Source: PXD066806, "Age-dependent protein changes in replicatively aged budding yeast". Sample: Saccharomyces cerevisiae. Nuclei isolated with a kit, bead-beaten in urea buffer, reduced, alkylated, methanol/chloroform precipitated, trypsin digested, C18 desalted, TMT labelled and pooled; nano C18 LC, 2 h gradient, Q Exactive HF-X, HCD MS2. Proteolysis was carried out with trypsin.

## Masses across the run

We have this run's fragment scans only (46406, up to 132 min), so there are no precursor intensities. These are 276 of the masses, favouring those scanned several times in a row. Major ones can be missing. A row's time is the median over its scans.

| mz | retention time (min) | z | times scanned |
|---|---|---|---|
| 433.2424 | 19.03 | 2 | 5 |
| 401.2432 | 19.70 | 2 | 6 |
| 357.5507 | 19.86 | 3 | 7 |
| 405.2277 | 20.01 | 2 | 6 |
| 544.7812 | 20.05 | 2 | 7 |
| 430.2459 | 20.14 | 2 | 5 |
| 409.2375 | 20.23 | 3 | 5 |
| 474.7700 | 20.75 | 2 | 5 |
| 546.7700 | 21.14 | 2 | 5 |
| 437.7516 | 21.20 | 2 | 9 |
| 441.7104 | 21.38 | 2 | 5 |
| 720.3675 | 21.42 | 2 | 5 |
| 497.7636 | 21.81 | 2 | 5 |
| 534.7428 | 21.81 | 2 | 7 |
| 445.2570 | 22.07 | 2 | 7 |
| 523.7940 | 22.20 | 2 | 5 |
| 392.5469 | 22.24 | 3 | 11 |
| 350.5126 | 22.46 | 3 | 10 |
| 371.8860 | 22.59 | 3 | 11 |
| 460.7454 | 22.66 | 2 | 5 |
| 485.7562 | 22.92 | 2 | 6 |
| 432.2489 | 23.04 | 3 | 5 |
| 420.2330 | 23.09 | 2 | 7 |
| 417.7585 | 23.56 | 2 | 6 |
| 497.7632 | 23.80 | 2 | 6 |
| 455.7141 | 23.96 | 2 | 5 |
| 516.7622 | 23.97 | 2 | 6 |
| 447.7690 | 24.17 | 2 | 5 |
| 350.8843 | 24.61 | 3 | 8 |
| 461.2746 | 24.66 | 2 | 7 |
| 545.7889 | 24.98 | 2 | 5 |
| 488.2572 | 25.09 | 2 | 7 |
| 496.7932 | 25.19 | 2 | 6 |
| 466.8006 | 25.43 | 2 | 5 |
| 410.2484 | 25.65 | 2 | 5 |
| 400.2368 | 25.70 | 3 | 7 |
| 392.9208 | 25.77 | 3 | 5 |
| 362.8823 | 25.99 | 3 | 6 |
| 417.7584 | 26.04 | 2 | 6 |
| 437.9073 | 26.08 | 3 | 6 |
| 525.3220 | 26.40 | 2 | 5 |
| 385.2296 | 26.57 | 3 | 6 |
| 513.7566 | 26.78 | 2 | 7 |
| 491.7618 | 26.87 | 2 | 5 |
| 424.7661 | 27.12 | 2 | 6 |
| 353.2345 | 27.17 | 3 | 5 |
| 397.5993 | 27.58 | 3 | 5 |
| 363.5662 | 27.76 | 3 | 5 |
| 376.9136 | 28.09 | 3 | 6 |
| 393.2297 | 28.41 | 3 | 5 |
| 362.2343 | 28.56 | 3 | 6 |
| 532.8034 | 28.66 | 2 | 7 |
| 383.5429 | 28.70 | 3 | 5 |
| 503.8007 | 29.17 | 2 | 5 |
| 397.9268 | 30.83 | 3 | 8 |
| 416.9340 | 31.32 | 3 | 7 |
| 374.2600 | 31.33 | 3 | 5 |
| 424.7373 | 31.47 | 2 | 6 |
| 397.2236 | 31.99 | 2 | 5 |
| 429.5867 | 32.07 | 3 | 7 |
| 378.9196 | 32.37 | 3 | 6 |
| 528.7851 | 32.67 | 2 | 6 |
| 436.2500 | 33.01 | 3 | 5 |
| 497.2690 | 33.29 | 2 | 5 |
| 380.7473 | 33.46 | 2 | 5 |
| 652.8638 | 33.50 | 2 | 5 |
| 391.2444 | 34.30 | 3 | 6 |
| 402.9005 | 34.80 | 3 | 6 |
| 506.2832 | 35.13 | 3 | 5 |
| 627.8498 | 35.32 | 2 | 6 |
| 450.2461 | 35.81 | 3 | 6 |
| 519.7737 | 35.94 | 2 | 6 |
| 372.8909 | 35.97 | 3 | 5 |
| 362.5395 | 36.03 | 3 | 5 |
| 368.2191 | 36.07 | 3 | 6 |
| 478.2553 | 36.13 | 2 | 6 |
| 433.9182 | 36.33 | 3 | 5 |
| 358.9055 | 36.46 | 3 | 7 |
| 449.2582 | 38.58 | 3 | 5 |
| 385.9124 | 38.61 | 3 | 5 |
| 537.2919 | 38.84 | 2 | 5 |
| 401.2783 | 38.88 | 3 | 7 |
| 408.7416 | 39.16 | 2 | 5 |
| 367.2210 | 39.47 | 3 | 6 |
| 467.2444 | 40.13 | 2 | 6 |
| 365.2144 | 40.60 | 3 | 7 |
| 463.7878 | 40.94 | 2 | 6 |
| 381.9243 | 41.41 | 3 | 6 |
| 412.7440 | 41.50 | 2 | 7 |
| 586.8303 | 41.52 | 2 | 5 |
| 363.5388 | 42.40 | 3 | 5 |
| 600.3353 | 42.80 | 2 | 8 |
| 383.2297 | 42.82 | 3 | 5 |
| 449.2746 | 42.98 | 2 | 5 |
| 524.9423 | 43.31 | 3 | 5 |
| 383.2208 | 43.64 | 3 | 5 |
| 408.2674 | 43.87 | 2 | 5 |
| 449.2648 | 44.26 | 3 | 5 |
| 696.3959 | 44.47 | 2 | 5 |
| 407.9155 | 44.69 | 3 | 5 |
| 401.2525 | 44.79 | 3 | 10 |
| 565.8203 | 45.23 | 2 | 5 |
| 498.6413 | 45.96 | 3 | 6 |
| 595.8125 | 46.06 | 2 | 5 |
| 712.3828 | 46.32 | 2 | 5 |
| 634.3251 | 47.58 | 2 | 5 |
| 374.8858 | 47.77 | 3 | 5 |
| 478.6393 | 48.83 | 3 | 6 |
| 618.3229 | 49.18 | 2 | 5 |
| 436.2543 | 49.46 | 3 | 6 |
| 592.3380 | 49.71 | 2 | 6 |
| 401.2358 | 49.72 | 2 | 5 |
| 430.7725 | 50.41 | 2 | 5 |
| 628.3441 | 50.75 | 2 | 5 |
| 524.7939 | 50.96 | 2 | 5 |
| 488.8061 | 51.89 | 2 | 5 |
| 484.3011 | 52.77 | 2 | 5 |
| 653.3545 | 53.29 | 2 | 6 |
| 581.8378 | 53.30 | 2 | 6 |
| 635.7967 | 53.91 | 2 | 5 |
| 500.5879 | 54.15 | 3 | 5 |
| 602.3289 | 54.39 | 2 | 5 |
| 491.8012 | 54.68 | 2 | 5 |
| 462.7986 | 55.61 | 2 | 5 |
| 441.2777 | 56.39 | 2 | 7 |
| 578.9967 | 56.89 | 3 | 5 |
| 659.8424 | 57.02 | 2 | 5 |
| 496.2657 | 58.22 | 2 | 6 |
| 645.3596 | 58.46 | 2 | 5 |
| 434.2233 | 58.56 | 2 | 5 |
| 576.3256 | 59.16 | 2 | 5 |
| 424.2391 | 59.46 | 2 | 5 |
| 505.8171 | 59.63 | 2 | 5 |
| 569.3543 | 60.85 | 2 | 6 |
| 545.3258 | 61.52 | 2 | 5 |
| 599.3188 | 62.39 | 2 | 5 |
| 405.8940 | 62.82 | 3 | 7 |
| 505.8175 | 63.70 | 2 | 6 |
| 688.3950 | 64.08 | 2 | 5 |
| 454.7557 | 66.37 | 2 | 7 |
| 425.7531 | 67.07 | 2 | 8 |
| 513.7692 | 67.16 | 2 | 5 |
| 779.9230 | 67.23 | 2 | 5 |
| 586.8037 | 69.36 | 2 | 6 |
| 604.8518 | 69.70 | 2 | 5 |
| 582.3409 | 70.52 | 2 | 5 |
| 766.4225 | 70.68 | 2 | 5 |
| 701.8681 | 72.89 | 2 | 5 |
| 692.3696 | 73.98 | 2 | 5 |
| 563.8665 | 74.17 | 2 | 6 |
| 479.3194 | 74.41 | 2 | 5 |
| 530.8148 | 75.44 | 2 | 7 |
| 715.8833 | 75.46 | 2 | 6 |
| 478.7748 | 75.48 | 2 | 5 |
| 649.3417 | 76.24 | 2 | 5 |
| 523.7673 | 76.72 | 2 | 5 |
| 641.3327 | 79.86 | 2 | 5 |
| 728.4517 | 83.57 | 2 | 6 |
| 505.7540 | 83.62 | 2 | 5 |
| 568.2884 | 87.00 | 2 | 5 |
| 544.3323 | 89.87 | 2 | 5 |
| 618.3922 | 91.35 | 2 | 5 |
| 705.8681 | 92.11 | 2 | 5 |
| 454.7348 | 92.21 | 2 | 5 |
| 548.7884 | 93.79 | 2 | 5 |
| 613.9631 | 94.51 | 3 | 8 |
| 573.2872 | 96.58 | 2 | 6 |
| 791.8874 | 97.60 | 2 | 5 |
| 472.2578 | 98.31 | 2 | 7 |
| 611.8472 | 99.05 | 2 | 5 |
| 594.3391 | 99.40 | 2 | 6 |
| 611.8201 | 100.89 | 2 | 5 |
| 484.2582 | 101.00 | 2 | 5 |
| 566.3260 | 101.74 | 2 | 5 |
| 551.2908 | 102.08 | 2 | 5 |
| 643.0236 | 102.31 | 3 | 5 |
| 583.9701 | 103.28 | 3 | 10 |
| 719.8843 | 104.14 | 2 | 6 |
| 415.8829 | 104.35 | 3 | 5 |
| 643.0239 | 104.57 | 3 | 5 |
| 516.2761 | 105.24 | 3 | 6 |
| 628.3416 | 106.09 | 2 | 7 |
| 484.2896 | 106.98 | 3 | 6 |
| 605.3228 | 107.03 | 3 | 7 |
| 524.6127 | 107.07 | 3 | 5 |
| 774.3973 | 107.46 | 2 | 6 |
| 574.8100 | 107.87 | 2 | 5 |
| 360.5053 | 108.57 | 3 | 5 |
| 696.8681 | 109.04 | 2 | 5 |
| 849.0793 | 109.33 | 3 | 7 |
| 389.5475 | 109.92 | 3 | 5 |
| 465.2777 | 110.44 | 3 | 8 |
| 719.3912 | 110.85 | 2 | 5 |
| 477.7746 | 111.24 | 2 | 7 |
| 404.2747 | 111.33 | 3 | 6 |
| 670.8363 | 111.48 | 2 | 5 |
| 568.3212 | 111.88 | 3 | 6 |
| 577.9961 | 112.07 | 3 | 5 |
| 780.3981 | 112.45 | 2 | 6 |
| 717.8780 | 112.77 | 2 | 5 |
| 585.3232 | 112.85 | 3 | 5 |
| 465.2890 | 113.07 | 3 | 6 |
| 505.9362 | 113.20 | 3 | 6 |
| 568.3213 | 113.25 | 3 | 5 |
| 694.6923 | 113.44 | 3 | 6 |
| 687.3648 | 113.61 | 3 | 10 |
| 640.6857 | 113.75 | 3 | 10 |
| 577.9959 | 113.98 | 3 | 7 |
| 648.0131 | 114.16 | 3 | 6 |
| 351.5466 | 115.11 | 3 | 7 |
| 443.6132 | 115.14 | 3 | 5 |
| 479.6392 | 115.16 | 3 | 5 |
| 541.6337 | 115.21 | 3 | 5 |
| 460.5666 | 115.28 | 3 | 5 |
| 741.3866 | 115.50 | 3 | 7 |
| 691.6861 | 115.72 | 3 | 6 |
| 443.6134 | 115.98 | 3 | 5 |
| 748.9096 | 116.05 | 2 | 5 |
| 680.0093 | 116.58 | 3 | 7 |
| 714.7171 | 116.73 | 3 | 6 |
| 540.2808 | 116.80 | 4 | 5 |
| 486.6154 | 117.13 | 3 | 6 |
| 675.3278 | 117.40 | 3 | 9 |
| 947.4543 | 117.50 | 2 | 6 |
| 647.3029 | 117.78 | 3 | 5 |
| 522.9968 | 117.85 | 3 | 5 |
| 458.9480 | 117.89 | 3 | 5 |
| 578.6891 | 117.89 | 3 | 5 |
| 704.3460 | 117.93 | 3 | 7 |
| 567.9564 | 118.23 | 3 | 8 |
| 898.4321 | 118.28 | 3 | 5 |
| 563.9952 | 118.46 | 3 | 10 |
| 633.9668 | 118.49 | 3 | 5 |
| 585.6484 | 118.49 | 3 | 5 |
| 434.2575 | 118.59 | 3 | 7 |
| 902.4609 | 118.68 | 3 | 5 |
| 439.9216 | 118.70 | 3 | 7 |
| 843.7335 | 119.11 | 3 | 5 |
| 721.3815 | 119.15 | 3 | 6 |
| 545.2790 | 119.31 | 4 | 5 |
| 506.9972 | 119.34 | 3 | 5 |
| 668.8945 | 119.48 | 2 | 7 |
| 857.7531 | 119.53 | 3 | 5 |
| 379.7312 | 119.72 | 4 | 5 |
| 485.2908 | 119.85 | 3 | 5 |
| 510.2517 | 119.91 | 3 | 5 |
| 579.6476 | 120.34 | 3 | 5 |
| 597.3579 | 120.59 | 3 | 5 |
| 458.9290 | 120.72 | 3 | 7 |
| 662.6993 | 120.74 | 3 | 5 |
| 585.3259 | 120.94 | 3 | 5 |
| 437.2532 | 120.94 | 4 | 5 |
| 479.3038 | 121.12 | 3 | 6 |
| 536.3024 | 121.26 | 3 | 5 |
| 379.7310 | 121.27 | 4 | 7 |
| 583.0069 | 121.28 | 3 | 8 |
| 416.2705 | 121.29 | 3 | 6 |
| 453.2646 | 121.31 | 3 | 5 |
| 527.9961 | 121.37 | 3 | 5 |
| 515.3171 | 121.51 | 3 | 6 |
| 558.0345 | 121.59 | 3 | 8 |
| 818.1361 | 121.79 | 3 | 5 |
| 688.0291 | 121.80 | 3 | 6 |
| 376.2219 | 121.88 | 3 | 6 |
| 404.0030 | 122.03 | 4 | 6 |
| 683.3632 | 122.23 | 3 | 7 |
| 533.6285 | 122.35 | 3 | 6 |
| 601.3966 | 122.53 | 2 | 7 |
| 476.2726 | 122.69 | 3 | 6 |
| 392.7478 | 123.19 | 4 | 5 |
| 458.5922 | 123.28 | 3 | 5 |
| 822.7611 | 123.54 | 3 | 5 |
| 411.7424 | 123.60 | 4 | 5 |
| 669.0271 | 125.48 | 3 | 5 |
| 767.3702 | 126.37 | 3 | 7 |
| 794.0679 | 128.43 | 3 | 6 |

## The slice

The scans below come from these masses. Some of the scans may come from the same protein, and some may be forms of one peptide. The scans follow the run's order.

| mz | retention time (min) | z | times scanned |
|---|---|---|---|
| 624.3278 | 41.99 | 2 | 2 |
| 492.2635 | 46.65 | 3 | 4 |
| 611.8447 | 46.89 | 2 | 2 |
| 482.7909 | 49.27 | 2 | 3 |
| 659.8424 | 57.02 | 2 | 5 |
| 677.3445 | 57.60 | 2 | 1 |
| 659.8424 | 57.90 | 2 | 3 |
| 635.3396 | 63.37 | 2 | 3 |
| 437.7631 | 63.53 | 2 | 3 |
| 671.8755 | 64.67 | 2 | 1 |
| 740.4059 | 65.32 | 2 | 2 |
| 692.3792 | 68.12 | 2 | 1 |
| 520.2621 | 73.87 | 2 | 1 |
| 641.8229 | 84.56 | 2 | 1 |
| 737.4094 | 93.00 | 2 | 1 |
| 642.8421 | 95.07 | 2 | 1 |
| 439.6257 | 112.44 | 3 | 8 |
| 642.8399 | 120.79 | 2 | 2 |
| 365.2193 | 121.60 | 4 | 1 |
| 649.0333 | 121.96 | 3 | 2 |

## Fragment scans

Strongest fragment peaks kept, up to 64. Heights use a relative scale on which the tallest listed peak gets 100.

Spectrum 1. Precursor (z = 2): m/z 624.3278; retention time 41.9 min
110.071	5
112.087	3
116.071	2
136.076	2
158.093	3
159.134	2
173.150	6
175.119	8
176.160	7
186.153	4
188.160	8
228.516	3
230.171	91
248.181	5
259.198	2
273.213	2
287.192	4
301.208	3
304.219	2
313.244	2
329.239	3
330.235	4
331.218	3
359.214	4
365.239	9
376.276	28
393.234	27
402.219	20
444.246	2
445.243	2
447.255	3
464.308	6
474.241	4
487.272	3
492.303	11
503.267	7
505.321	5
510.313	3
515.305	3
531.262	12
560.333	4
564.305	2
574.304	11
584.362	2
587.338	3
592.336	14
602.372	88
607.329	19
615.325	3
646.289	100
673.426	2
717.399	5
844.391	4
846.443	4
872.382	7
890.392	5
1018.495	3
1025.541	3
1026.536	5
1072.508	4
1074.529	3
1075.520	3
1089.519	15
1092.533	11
Peak labels:
tag ion: 230.171
a1: 259.198
b1: 287.192
y1: 376.276
b2: 402.219
a3: 503.267
y2: 505.321
b3: 531.262
y3-H2O: 584.362
y3: 602.372
prec-H2O++: 615.325
b4: 646.289
y4: 717.399
a6: 844.391
y5: 846.443
b6: 872.382
Top hit: (tmt)-GDEDPEK(tmt)
How sure: very strong
From: Dolichyl-phosphate-mannose--protein mannosyltransferase 2 (PMT2, P31382)

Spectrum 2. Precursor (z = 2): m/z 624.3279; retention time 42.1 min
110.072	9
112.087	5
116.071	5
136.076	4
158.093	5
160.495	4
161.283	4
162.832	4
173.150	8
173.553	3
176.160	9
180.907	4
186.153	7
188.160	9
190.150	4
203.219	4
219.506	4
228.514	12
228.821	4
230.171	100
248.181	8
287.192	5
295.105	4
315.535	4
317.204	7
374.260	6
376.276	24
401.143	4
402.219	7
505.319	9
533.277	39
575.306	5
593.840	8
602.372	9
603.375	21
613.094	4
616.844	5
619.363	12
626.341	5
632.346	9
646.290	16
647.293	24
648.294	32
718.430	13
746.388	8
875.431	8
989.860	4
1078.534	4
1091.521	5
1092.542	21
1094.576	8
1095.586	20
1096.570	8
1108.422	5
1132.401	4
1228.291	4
Same precursor as scan 1 and at about the same time. Shared peaks include that scan's b1, b2, b4, y1, y2 and y3.
Peak labels:
tag ion: 230.171
b1: 287.192
y1: 376.276
b2: 402.219
y2: 505.319
y3: 602.372
b4: 646.290
Top hit: (tmt)-GDEDPEK(tmt)
How sure: strong
From: Dolichyl-phosphate-mannose--protein mannosyltransferase 2 (PMT2, P31382)

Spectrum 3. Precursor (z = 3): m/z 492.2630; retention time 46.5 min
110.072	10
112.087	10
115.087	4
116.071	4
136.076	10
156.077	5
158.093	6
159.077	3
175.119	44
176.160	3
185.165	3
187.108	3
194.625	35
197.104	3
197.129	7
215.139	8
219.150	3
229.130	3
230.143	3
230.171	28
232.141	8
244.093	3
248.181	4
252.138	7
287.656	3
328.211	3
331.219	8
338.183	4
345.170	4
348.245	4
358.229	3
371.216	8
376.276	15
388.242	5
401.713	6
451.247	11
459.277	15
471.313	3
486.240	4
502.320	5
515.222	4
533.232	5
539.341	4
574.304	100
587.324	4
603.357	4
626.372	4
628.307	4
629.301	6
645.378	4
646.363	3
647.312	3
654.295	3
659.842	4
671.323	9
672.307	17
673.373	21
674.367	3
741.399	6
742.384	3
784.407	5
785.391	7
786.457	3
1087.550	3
Peak labels:
R-NH3 immonium: 112.087
y1-NH3: 158.093
y1: 175.119
y3++: 194.625
tag ion: 230.171
internal QD: 244.093
y4++: 252.138
b1: 331.219
y6++: 345.170
y3-NH3: 371.216
y3: 388.242
y7++: 401.713
y8++: 451.247
b2: 459.277
y4-NH3: 486.240
b3: 574.304
a4: 645.378
y6-H2O: 671.323
y6-NH3: 672.307
b4: 673.373
y7-H2O: 784.407
y7-NH3: 785.391
b5: 786.457
b8: 1087.550
Top hit: (tmt)-TQDVLGEN(deam)GRR
How sure: very strong
From: Small ribosomal subunit protein uS3 (RPS3, P05750)

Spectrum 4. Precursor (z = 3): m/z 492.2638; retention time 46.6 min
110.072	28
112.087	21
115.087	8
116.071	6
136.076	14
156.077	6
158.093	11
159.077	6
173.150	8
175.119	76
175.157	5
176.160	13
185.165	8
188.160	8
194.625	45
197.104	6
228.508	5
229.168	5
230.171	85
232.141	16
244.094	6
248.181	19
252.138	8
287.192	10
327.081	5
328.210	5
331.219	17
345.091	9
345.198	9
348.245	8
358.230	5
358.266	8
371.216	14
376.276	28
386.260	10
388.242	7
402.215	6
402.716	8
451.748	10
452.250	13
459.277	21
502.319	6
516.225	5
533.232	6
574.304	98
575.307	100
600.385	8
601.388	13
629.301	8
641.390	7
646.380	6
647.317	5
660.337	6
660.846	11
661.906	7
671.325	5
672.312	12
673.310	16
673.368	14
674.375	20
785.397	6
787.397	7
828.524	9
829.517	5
The same precursor as scan 3 and at about the same time. Shared peaks include that scan's b1, b2, b3, b4, y1, y3, y3++ and y4++.
Peak labels:
R-NH3 immonium: 112.087
y1-NH3: 158.093
y1: 175.119
y3++: 194.625
tag ion: 230.171
y4++: 252.138
b1: 331.219
y3-NH3: 371.216
y3: 388.242
b2: 459.277
b3: 574.304
y6-H2O: 671.325
y6-NH3: 672.312
b4: 673.368
y7-NH3: 785.397
Top hit: (tmt)-TQDVLGEN(deam)GRR
How sure: very strong
From: Small ribosomal subunit protein uS3 (RPS3, P05750)

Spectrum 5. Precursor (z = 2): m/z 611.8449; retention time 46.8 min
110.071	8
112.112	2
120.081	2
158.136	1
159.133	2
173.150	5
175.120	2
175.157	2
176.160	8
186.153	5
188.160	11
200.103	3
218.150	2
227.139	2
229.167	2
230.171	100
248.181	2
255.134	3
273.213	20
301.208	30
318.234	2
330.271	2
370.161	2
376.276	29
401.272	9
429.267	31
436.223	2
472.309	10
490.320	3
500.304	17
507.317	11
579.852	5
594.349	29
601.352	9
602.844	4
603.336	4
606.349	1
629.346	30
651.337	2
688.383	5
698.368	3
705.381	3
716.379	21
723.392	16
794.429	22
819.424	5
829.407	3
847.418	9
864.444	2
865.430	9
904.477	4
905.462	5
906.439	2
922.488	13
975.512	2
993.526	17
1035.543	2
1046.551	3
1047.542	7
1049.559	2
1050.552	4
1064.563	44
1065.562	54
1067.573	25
Peak labels:
internal QA: 200.103
tag ion: 230.171
a1: 273.213
b1: 301.208
y1: 376.276
a2: 401.272
b2: 429.267
a3: 472.309
b3: 500.304
y2: 507.317
y3: 594.349
a4: 601.352
prec-H2O++: 602.844
prec-NH3++: 603.336
b4: 629.346
a5: 688.383
b5-H2O: 698.368
y4-H2O: 705.381
b5: 716.379
y4: 723.392
y5: 794.429
a6: 819.424
b6-H2O: 829.407
b6: 847.418
y6-H2O: 904.477
y6-NH3: 905.462
y6: 922.488
Top hit: (tmt)-AQAESMK(tmt)
How sure: very strong
From: Small ribosomal subunit protein uS3 (RPS3, P05750)

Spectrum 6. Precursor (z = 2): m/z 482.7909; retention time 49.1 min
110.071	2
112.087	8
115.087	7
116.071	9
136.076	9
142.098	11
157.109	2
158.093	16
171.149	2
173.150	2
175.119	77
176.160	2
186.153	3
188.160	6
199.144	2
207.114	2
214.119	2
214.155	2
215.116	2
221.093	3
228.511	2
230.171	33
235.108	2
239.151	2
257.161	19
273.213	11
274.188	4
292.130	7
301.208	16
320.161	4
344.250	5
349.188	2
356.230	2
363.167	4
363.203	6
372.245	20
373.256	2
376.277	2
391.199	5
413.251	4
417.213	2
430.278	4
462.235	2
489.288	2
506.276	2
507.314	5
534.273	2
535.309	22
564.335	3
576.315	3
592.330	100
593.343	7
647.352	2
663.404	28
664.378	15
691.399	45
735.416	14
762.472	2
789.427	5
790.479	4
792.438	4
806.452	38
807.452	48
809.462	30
Peak labels:
R-NH3 immonium: 112.087
Y immonium: 136.076
y1-H2O: 157.109
y1-NH3: 158.093
internal VV-CO: 171.149
y1: 175.119
internal VV: 199.144
internal AY-CO: 207.114
internal YG: 221.093
tag ion: 230.171
internal AY: 235.108
y2-NH3: 257.161
a1: 273.213
y2: 274.188
internal AYG: 292.130
b1: 301.208
internal YGV: 320.161
a2: 344.250
y3-NH3: 356.230
b2: 372.245
y3: 373.256
internal AYGV: 391.199
y4-NH3: 413.251
y4: 430.278
a3: 507.314
b3: 535.309
a4: 564.335
y5-NH3: 576.315
b4: 592.330
y5: 593.343
y6-NH3: 647.352
a5: 663.404
y6: 664.378
b5: 691.399
Top hit: (tmt)-AAYGVVR
How sure: very strong
From: Small ribosomal subunit protein uS3 (RPS3, P05750)

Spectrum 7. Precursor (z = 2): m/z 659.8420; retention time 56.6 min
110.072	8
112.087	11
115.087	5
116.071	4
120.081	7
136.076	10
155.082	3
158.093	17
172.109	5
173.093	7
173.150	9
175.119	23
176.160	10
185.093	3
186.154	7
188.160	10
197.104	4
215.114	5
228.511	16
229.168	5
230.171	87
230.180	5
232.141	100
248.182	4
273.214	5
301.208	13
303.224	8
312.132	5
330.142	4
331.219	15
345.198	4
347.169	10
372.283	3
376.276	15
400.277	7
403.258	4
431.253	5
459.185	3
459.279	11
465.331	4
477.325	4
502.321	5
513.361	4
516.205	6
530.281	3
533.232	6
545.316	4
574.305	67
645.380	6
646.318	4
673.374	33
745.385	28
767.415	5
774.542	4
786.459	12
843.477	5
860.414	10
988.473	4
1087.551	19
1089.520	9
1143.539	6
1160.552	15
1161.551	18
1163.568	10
Compared with scan 3, the neutral mass is about 156.10 Da lighter. Recurring here: that scan's b1, b2, b3, b4, b5, b8 and y1. Shifted by that mass: that scan's y3 to 232.141 (y2 here).
Peak labels:
R-NH3 immonium: 112.087
y1-NH3: 158.093
y1: 175.119
y2-NH3: 215.114
tag ion: 230.171
y2: 232.141
a1: 303.224
y3-NH3: 330.142
b1: 331.219
y3: 347.169
y4-NH3: 459.185
b2: 459.279
y5-NH3: 516.205
y5: 533.232
b3: 574.305
a4: 645.380
y6: 646.318
b4: 673.374
y7: 745.385
b5: 786.459
b6: 843.477
y8: 860.414
y9: 988.473
b8: 1087.551
Top hit: (tmt)-TQDVLGEN(deam)GR
How sure: very strong
From: Small ribosomal subunit protein uS3 (RPS3, P05750)

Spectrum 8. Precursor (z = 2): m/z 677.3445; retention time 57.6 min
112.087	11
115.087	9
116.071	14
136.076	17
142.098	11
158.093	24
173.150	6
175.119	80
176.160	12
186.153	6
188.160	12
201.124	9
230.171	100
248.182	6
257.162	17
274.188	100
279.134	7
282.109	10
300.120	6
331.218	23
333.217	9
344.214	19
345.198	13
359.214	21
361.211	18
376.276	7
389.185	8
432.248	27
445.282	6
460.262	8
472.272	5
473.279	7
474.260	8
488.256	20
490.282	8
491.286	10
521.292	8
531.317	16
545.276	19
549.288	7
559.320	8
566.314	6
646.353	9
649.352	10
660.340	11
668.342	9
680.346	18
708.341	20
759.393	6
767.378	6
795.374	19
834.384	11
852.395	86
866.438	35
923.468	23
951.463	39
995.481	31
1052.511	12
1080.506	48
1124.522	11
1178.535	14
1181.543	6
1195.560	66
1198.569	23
Peak labels:
R-NH3 immonium: 112.087
Y immonium: 136.076
y1-NH3: 158.093
y1: 175.119
tag ion: 230.171
y2-NH3: 257.162
y2: 274.188
a1: 331.218
b1: 359.214
a2: 460.262
b2: 488.256
b3: 545.276
y5: 559.320
y6: 646.353
prec-H2O++: 668.342
a4: 680.346
b4: 708.341
a5: 767.378
b5: 795.374
b6-H2O: 834.384
b6: 852.395
y8: 866.438
a7: 923.468
b7: 951.463
y9: 995.481
a8: 1052.511
b8: 1080.506
Top hit: (tmt)-EEGYSGVEVR
How sure: very strong
From: Small ribosomal subunit protein uS3 (RPS3, P05750)

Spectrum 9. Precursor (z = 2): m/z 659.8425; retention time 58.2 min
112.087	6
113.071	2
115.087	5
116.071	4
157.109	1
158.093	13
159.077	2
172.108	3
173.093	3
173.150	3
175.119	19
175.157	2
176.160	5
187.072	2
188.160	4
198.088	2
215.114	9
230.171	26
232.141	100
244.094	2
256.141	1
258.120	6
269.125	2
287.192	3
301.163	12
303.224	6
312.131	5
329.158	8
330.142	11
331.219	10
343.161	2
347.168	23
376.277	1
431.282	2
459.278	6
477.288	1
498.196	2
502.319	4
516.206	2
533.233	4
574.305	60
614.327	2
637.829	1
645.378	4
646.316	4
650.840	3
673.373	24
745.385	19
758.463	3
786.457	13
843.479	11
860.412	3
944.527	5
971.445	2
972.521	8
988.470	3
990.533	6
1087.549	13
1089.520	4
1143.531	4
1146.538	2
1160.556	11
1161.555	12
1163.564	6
The same precursor as scan 7, but 2 min later. The peaks in common include scan 7's y1, y2, y3, y5, y6, y7, y8 and y9.
Peak labels:
R-NH3 immonium: 112.087
y1-H2O: 157.109
y1-NH3: 158.093
internal GE-CO: 159.077
y1: 175.119
internal GE: 187.072
y2-NH3: 215.114
tag ion: 230.171
y2: 232.141
internal QD: 244.094
a1: 303.224
y3-H2O: 329.158
y3-NH3: 330.142
b1: 331.219
internal QDV: 343.161
y3: 347.168
a2: 431.282
b2: 459.278
y5-NH3: 516.206
y5: 533.233
b3: 574.305
a4: 645.378
y6: 646.316
prec-H2O++: 650.840
b4: 673.373
y7: 745.385
a5: 758.463
b5: 786.457
b6: 843.479
y8: 860.412
a7: 944.527
y9-NH3: 971.445
b7: 972.521
y9: 988.470
b8: 1087.549
Top hit: (tmt)-TQDVLGEN(deam)GR
How sure: very strong
From: Small ribosomal subunit protein uS3 (RPS3, P05750)

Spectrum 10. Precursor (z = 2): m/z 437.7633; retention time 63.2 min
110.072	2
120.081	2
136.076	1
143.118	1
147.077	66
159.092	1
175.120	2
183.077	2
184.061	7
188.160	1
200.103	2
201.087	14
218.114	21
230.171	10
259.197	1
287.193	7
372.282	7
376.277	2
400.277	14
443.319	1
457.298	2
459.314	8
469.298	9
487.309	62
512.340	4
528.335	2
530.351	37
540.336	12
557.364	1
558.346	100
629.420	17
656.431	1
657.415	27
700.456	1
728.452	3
Peak labels:
y1: 147.077
y2-H2O: 200.103
y2-NH3: 201.087
y2: 218.114
tag ion: 230.171
a1: 259.197
b1: 287.193
a2: 372.282
b2: 400.277
a3: 459.314
b3-H2O: 469.298
b3: 487.309
a4: 530.351
b4-H2O: 540.336
b4: 558.346
a5: 629.420
b5: 657.415
a6: 700.456
b6: 728.452
Top hit: (tmt)-GLSAVAQ
How sure: very strong
From: Small ribosomal subunit protein uS3 (RPS3, P05750)

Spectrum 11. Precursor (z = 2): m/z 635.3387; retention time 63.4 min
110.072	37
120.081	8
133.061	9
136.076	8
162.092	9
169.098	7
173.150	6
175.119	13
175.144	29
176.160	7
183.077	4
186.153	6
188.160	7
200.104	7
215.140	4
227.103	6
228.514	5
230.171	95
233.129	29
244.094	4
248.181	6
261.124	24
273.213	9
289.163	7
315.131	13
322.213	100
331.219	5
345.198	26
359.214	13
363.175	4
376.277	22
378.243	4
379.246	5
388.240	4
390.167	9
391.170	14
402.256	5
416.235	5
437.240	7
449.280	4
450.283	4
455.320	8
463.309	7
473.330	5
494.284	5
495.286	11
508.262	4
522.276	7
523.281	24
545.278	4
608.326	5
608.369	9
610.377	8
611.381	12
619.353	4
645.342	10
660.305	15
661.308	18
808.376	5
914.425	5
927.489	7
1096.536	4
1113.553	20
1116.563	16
Peak labels:
F immonium: 120.081
tag ion: 230.171
b1: 345.198
y1: 376.277
a2: 388.240
b2: 416.235
y2: 463.309
b3: 545.278
y3: 610.377
b4: 660.305
Top hit: (tmt)-DAEDFSK(tmt)
How sure: strong
From: Dolichyl-phosphate-mannose--protein mannosyltransferase 2 (PMT2, P31382)

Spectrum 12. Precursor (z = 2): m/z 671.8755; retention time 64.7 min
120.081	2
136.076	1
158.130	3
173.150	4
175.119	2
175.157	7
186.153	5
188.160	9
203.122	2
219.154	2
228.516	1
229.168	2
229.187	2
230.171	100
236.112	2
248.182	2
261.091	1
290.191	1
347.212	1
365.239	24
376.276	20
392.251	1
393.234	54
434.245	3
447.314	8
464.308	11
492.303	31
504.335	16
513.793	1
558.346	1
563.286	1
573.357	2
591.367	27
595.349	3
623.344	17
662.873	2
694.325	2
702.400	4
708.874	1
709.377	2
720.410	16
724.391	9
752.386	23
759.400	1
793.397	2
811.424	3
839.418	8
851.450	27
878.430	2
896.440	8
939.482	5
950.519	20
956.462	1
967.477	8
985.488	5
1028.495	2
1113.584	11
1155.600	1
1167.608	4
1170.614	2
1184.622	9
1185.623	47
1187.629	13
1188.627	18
Peak labels:
Y immonium: 136.076
tag ion: 230.171
internal ME: 261.091
a1: 365.239
y1: 376.276
b1: 393.234
y2: 447.314
a2: 464.308
b2: 492.303
y3: 504.335
y4-H2O: 573.357
y4: 591.367
a3: 595.349
b3: 623.344
prec-H2O++: 662.873
y5-H2O: 702.400
y5: 720.410
a4: 724.391
b4: 752.386
a5: 811.424
b5: 839.418
y6: 851.450
b6-H2O: 878.430
b6: 896.440
a7: 939.482
y7: 950.519
b7: 967.477
Top hit: (tmt)-YVMESGAK(tmt)
How sure: very strong
From: Small ribosomal subunit protein uS3 (RPS3, P05750)

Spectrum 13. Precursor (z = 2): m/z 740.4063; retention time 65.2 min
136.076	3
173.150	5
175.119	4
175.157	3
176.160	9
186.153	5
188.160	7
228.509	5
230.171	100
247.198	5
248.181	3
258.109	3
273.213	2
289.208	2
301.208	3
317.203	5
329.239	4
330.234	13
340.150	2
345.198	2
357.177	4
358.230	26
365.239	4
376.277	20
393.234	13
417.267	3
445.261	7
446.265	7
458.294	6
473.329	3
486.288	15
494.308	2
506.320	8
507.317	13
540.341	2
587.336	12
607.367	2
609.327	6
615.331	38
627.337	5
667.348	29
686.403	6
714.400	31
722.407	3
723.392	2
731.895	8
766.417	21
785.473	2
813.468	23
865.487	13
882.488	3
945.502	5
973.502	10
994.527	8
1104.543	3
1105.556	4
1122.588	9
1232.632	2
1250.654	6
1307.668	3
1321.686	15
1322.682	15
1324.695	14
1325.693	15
Peak labels:
tag ion: 230.171
internal QE: 258.109
a1: 330.234
internal QEV: 357.177
b1: 358.230
y1: 376.277
a2: 458.294
b2: 486.288
y2: 507.317
a3: 587.336
b3: 615.331
y3: 667.348
a4: 686.403
b4: 714.400
prec-NH3++: 731.895
y4: 766.417
a5: 785.473
b5: 813.468
y5: 865.487
a6: 945.502
b6: 973.502
y6: 994.527
b7: 1104.543
y7-NH3: 1105.556
y7: 1122.588
Top hit: (tmt)-QQEVVC(cam)MK(tmt)
How sure: very strong
From: Dolichyl-phosphate-mannose--protein mannosyltransferase 2 (PMT2, P31382)

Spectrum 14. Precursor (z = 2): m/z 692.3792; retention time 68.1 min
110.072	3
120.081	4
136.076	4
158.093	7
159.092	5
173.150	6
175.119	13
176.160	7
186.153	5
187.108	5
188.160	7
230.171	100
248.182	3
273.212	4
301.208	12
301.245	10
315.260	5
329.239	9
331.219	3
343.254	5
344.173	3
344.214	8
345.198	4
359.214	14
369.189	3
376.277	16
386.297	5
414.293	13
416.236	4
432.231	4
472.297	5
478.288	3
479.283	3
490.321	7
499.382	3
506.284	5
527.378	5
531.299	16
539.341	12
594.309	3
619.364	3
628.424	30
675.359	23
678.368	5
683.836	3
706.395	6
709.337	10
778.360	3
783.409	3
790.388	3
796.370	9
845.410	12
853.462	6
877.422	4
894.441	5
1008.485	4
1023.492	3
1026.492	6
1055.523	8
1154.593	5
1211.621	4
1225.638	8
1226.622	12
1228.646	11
Peak labels:
F immonium: 120.081
tag ion: 230.171
a1: 301.245
b1: 329.239
y1: 376.277
y2: 490.321
b3: 531.299
y3: 619.364
b4: 678.368
y4: 706.395
y5: 853.462
b6: 894.441
b7: 1008.485
y7: 1055.523
Top hit: (tmt)-VSDFSENK(tmt)
How sure: very strong
From: Probable ATP-dependent RNA helicase DHR1 (ECM16, Q04217)

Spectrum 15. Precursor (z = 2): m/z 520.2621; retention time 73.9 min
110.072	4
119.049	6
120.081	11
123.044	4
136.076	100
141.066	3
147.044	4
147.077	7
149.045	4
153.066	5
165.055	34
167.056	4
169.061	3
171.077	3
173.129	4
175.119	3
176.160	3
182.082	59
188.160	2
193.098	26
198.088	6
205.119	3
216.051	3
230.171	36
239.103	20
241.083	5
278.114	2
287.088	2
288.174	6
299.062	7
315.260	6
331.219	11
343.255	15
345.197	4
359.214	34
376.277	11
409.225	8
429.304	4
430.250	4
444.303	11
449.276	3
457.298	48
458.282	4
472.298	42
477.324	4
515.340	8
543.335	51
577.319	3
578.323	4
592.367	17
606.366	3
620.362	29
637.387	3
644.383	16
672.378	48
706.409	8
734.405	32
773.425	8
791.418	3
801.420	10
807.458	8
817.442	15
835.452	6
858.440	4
Peak labels:
Y immonium: 136.076
y1: 182.082
tag ion: 230.171
y2: 239.103
a1: 331.219
b1: 359.214
a2: 444.303
b2: 472.298
a3: 515.340
b3: 543.335
a4: 644.383
b4: 672.378
a5: 773.425
b5: 801.420
b6: 858.440
Top hit: (tmt)-ELAEEGY
How sure: very strong
From: Small ribosomal subunit protein uS3 (RPS3, P05750)

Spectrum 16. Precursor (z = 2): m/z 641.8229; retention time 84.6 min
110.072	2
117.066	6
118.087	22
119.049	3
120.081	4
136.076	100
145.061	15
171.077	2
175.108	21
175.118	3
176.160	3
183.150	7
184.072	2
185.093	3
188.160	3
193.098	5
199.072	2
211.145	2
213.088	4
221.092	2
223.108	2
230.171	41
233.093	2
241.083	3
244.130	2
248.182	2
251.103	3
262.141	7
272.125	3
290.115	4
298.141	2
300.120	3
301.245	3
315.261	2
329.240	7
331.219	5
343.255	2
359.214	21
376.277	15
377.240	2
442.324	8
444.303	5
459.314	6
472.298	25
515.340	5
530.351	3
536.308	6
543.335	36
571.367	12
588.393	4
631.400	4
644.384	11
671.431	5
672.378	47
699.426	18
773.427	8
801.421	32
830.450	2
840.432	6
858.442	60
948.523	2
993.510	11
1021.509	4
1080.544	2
Compared with scan 15, the neutral mass is about 243.12 Da heavier. Shared peaks include that scan's b1, b2, b3, b4, b5 and b6.
Peak labels:
internal SG-CO: 117.066
y1: 118.087
Y immonium: 136.076
internal SG: 145.061
y2: 175.108
internal GY-CO: 193.098
internal GY: 221.092
internal YS-CO: 223.108
tag ion: 230.171
internal YS-H2O: 233.093
y3-H2O: 244.130
internal YS: 251.103
y3: 262.141
a1: 331.219
b1: 359.214
a2: 444.303
b2: 472.298
a3: 515.340
b3: 543.335
a4: 644.384
b4: 672.378
a5: 773.427
b5: 801.421
a6: 830.450
b6-H2O: 840.432
b6: 858.442
a7: 993.510
b7: 1021.509
Top hit: (tmt)-ELAEEGYSGV
How sure: very strong
From: Small ribosomal subunit protein uS3 (RPS3, P05750)

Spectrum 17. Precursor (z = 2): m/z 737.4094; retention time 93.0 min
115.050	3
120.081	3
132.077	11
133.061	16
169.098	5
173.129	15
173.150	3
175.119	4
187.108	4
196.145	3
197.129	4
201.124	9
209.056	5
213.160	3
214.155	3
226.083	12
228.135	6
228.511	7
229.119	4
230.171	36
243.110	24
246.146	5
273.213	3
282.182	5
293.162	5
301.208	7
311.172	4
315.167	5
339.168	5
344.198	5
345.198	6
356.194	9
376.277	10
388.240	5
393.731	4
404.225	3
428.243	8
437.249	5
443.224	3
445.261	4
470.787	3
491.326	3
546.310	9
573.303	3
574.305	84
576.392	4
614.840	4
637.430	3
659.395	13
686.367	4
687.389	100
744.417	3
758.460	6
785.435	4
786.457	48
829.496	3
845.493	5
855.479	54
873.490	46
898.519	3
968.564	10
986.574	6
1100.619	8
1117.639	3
Peak labels: no ion series assigned
Top hit: unassigned

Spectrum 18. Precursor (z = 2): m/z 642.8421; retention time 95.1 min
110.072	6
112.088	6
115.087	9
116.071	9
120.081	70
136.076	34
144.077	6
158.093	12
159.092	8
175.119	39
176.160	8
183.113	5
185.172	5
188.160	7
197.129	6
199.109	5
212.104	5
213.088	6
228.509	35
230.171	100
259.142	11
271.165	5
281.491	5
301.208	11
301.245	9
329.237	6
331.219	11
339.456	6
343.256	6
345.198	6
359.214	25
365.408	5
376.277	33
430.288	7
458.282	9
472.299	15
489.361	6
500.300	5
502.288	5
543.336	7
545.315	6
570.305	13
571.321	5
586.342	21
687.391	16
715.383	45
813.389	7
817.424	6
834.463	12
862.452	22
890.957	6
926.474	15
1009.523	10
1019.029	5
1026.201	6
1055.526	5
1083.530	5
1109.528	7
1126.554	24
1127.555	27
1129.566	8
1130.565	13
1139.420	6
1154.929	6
Peak labels:
R-NH3 immonium: 112.088
F immonium: 120.081
y1-NH3: 158.093
y1: 175.119
tag ion: 230.171
y2-NH3: 259.142
a1: 331.219
b1: 359.214
b2: 472.299
y4: 570.305
b3: 586.342
a4: 687.391
b4: 715.383
y6: 813.389
a5: 834.463
b5: 862.452
y7: 926.474
b6: 1009.523
Top hit: (tmt)-ELNEFFTR
How sure: very strong
From: Small ribosomal subunit protein uS3 (RPS3, P05750)

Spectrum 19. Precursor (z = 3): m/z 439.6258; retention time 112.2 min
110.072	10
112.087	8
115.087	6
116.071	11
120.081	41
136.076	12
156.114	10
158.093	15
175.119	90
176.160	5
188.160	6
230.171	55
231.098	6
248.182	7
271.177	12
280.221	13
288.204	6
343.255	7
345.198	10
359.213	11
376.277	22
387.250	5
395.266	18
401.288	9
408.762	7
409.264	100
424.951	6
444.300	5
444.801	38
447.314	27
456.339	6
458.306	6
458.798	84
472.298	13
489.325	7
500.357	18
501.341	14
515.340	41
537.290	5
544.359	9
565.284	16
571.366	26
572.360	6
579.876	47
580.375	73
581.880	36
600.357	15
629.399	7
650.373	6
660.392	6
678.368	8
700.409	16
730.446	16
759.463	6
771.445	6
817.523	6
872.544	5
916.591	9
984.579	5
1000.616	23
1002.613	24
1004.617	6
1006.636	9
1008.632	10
Peak labels:
R-NH3 immonium: 112.087
y1-NH3: 158.093
y1: 175.119
tag ion: 230.171
y2-NH3: 271.177
y2: 288.204
y3: 401.288
b3++: 409.264
b4++: 458.798
y4: 500.357
b5++: 515.340
y5: 629.399
y6: 730.446
b3: 817.523
b4: 916.591
Top hit: (tmt)-K(tmt)TEVIIR
How sure: very strong
From: Small ribosomal subunit protein uS3 (RPS3, P05750)

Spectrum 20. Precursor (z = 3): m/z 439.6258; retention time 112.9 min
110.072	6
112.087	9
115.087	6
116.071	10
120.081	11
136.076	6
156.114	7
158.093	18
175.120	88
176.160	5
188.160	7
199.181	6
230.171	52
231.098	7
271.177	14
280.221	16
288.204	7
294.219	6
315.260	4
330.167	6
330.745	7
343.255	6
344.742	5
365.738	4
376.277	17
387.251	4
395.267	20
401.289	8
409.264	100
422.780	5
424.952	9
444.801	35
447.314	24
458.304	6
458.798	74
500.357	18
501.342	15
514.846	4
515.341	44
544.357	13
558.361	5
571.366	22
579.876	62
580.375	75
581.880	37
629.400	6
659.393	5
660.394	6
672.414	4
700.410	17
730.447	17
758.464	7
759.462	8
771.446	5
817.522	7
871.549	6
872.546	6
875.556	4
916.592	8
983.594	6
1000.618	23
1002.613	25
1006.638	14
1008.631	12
The same precursor as scan 19. Recurring here: that scan's b4++, b5++, y1, y2, y3, y4, y5 and y6.
Peak labels:
R-NH3 immonium: 112.087
y1-NH3: 158.093
y1: 175.120
tag ion: 230.171
y2-NH3: 271.177
y2: 288.204
b1++: 294.219
internal TEV: 330.167
b2++: 344.742
y3: 401.289
b3++: 409.264
b4++: 458.798
y4: 500.357
b5++: 515.341
y5: 629.400
y6: 730.447
b3: 817.522
b4: 916.592
Top hit: (tmt)-K(tmt)TEVIIR
How sure: very strong
From: Small ribosomal subunit protein uS3 (RPS3, P05750)

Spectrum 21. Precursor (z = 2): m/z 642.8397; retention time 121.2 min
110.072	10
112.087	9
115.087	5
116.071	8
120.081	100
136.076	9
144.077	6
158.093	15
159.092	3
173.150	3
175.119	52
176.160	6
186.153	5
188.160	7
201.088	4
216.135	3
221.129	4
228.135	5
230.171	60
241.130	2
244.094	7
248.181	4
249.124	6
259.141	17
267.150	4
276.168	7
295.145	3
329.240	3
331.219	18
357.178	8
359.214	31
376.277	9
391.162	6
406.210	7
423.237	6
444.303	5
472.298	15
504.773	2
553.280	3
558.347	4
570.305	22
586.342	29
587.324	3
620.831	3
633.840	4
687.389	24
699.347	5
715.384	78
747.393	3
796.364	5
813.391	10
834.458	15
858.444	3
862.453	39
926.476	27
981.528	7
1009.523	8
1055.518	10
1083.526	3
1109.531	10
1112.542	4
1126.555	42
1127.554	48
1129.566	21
Same precursor as scan 18, but 26 min later. Recurring here: that scan's b3, b4, b5, b6, y1, y4, y6 and y7.
Peak labels:
R-NH3 immonium: 112.087
F immonium: 120.081
y1-NH3: 158.093
y1: 175.119
internal FT-CO: 221.129
internal LN: 228.135
tag ion: 230.171
internal NE: 244.094
internal FT: 249.124
y2-NH3: 259.141
internal FF-CO: 267.150
y2: 276.168
internal FF: 295.145
a1: 331.219
internal LNE: 357.178
b1: 359.214
internal NEF: 391.162
y3-NH3: 406.210
y3: 423.237
a2: 444.303
b2: 472.298
y4-NH3: 553.280
a3: 558.347
y4: 570.305
b3: 586.342
prec-H2O++: 633.840
a4: 687.389
y5: 699.347
b4: 715.384
y6-NH3: 796.364
y6: 813.391
a5: 834.458
b5: 862.453
y7: 926.476
a6: 981.528
b6: 1009.523
Top hit: (tmt)-ELNEFFTR
How sure: very strong
From: Small ribosomal subunit protein uS3 (RPS3, P05750)

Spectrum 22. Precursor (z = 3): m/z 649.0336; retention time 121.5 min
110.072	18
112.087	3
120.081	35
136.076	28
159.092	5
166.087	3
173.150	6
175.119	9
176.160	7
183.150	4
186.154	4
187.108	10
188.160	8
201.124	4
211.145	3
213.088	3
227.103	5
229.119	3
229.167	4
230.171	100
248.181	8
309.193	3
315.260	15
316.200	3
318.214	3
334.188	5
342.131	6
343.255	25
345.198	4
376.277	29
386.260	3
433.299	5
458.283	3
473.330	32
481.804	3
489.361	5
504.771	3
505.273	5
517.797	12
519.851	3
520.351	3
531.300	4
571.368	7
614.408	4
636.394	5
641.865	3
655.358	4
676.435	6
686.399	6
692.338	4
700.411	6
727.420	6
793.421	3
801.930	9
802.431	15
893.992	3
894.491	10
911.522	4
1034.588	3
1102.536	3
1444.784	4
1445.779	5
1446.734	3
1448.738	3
Peak labels:
R-NH3 immonium: 112.087
F immonium: 120.081
Y immonium: 136.076
internal PE: 227.103
tag ion: 230.171
a1: 315.260
internal PED: 342.131
b1: 343.255
y1: 376.277
y2: 473.330
y6-H2O++: 504.771
b7++: 517.797
y3: 636.394
b9++: 655.358
b4-NH3: 676.435
internal PPRPED: 692.338
y11-NH3++: 793.421
y11++: 801.930
y11++ iso1: 802.431
y5-NH3: 894.491
y5: 911.522
b7: 1034.588
Top hit: (tmt)-LPPRPEDFQYPK(tmt)
How sure: strong
From: Dolichyl-phosphate-mannose--protein mannosyltransferase 2 (PMT2, P31382)

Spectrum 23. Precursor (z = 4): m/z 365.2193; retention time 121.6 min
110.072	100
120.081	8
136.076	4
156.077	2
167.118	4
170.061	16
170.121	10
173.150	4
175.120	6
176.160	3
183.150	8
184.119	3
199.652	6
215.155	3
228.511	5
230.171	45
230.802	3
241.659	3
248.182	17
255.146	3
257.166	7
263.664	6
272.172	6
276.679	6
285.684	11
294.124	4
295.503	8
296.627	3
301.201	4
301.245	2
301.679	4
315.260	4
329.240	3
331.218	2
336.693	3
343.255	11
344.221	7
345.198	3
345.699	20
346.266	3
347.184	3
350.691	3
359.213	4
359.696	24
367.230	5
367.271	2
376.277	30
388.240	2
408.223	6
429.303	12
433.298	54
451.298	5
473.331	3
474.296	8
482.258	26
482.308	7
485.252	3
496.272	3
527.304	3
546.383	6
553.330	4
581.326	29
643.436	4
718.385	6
Peak labels:
H immonium: 110.072
b1++: 184.119
tag ion: 230.171
b4-H2O++: 350.691
b4++: 359.696
b1: 367.230
y1: 376.277
b5++: 408.223
y2: 433.298
b2: 482.258
y3: 546.383
a3: 553.330
b3: 581.326
y4: 643.436
b4: 718.385
Top hit: (tmt)-HDVHPPLGK(tmt)
How sure: very strong
From: Dolichyl-phosphate-mannose--protein mannosyltransferase 2 (PMT2, P31382) (or a close relative)

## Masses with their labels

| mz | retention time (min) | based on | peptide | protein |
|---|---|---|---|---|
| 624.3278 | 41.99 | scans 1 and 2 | (tmt)-GDEDPEK(tmt) | PMT2 |
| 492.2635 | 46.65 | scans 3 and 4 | (tmt)-TQDVLGEN(deam)GRR | RPS3 |
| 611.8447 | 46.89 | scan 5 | (tmt)-AQAESMK(tmt) | RPS3 |
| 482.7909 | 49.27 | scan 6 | (tmt)-AAYGVVR | RPS3 |
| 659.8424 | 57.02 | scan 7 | (tmt)-TQDVLGEN(deam)GR | RPS3 |
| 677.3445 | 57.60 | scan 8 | (tmt)-EEGYSGVEVR | RPS3 |
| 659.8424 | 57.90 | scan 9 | (tmt)-TQDVLGEN(deam)GR | RPS3 |
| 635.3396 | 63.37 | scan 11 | (tmt)-DAEDFSK(tmt) | PMT2 |
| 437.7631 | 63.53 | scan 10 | (tmt)-GLSAVAQ | RPS3 |
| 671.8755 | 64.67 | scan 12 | (tmt)-YVMESGAK(tmt) | RPS3 |
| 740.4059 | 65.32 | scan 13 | (tmt)-QQEVVC(cam)MK(tmt) | PMT2 |
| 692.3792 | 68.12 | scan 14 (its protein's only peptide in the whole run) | (tmt)-VSDFSENK(tmt) | ECM16 (rests on one peptide) |
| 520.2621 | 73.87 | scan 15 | (tmt)-ELAEEGY | RPS3 |
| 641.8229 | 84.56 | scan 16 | (tmt)-ELAEEGYSGV | RPS3 |
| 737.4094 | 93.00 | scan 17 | unlabelled | - |
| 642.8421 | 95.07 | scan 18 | (tmt)-ELNEFFTR | RPS3 |
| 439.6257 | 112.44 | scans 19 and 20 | (tmt)-K(tmt)TEVIIR | RPS3 |
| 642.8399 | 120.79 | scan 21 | (tmt)-ELNEFFTR | RPS3 |
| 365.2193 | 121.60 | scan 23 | (tmt)-HDVHPPLGK(tmt) | PMT2 (or a close relative) |
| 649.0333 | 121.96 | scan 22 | (tmt)-LPPRPEDFQYPK(tmt) | PMT2 |

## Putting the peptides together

- Scans 1, 2, 11, 13, 22 and 23: 5 peptides of Dolichyl-phosphate-mannose--protein mannosyltransferase 2 (PMT2, P31382). These scans cover residues 44-50, 110-118, 467-473, 506-513 and 534-545 of its 759 residues. 1 of the peptides could also come from a close relative.
- Scans 3, 4, 5, 6, 7, 8, 9, 10, 12, 15, 16, 18, 19, 20 and 21: 11 peptides of Small ribosomal subunit protein uS3 (RPS3, P05750). These scans cover residues 20-40, 45-51, 55-65, 95-106 and 118-132 of its 240 residues.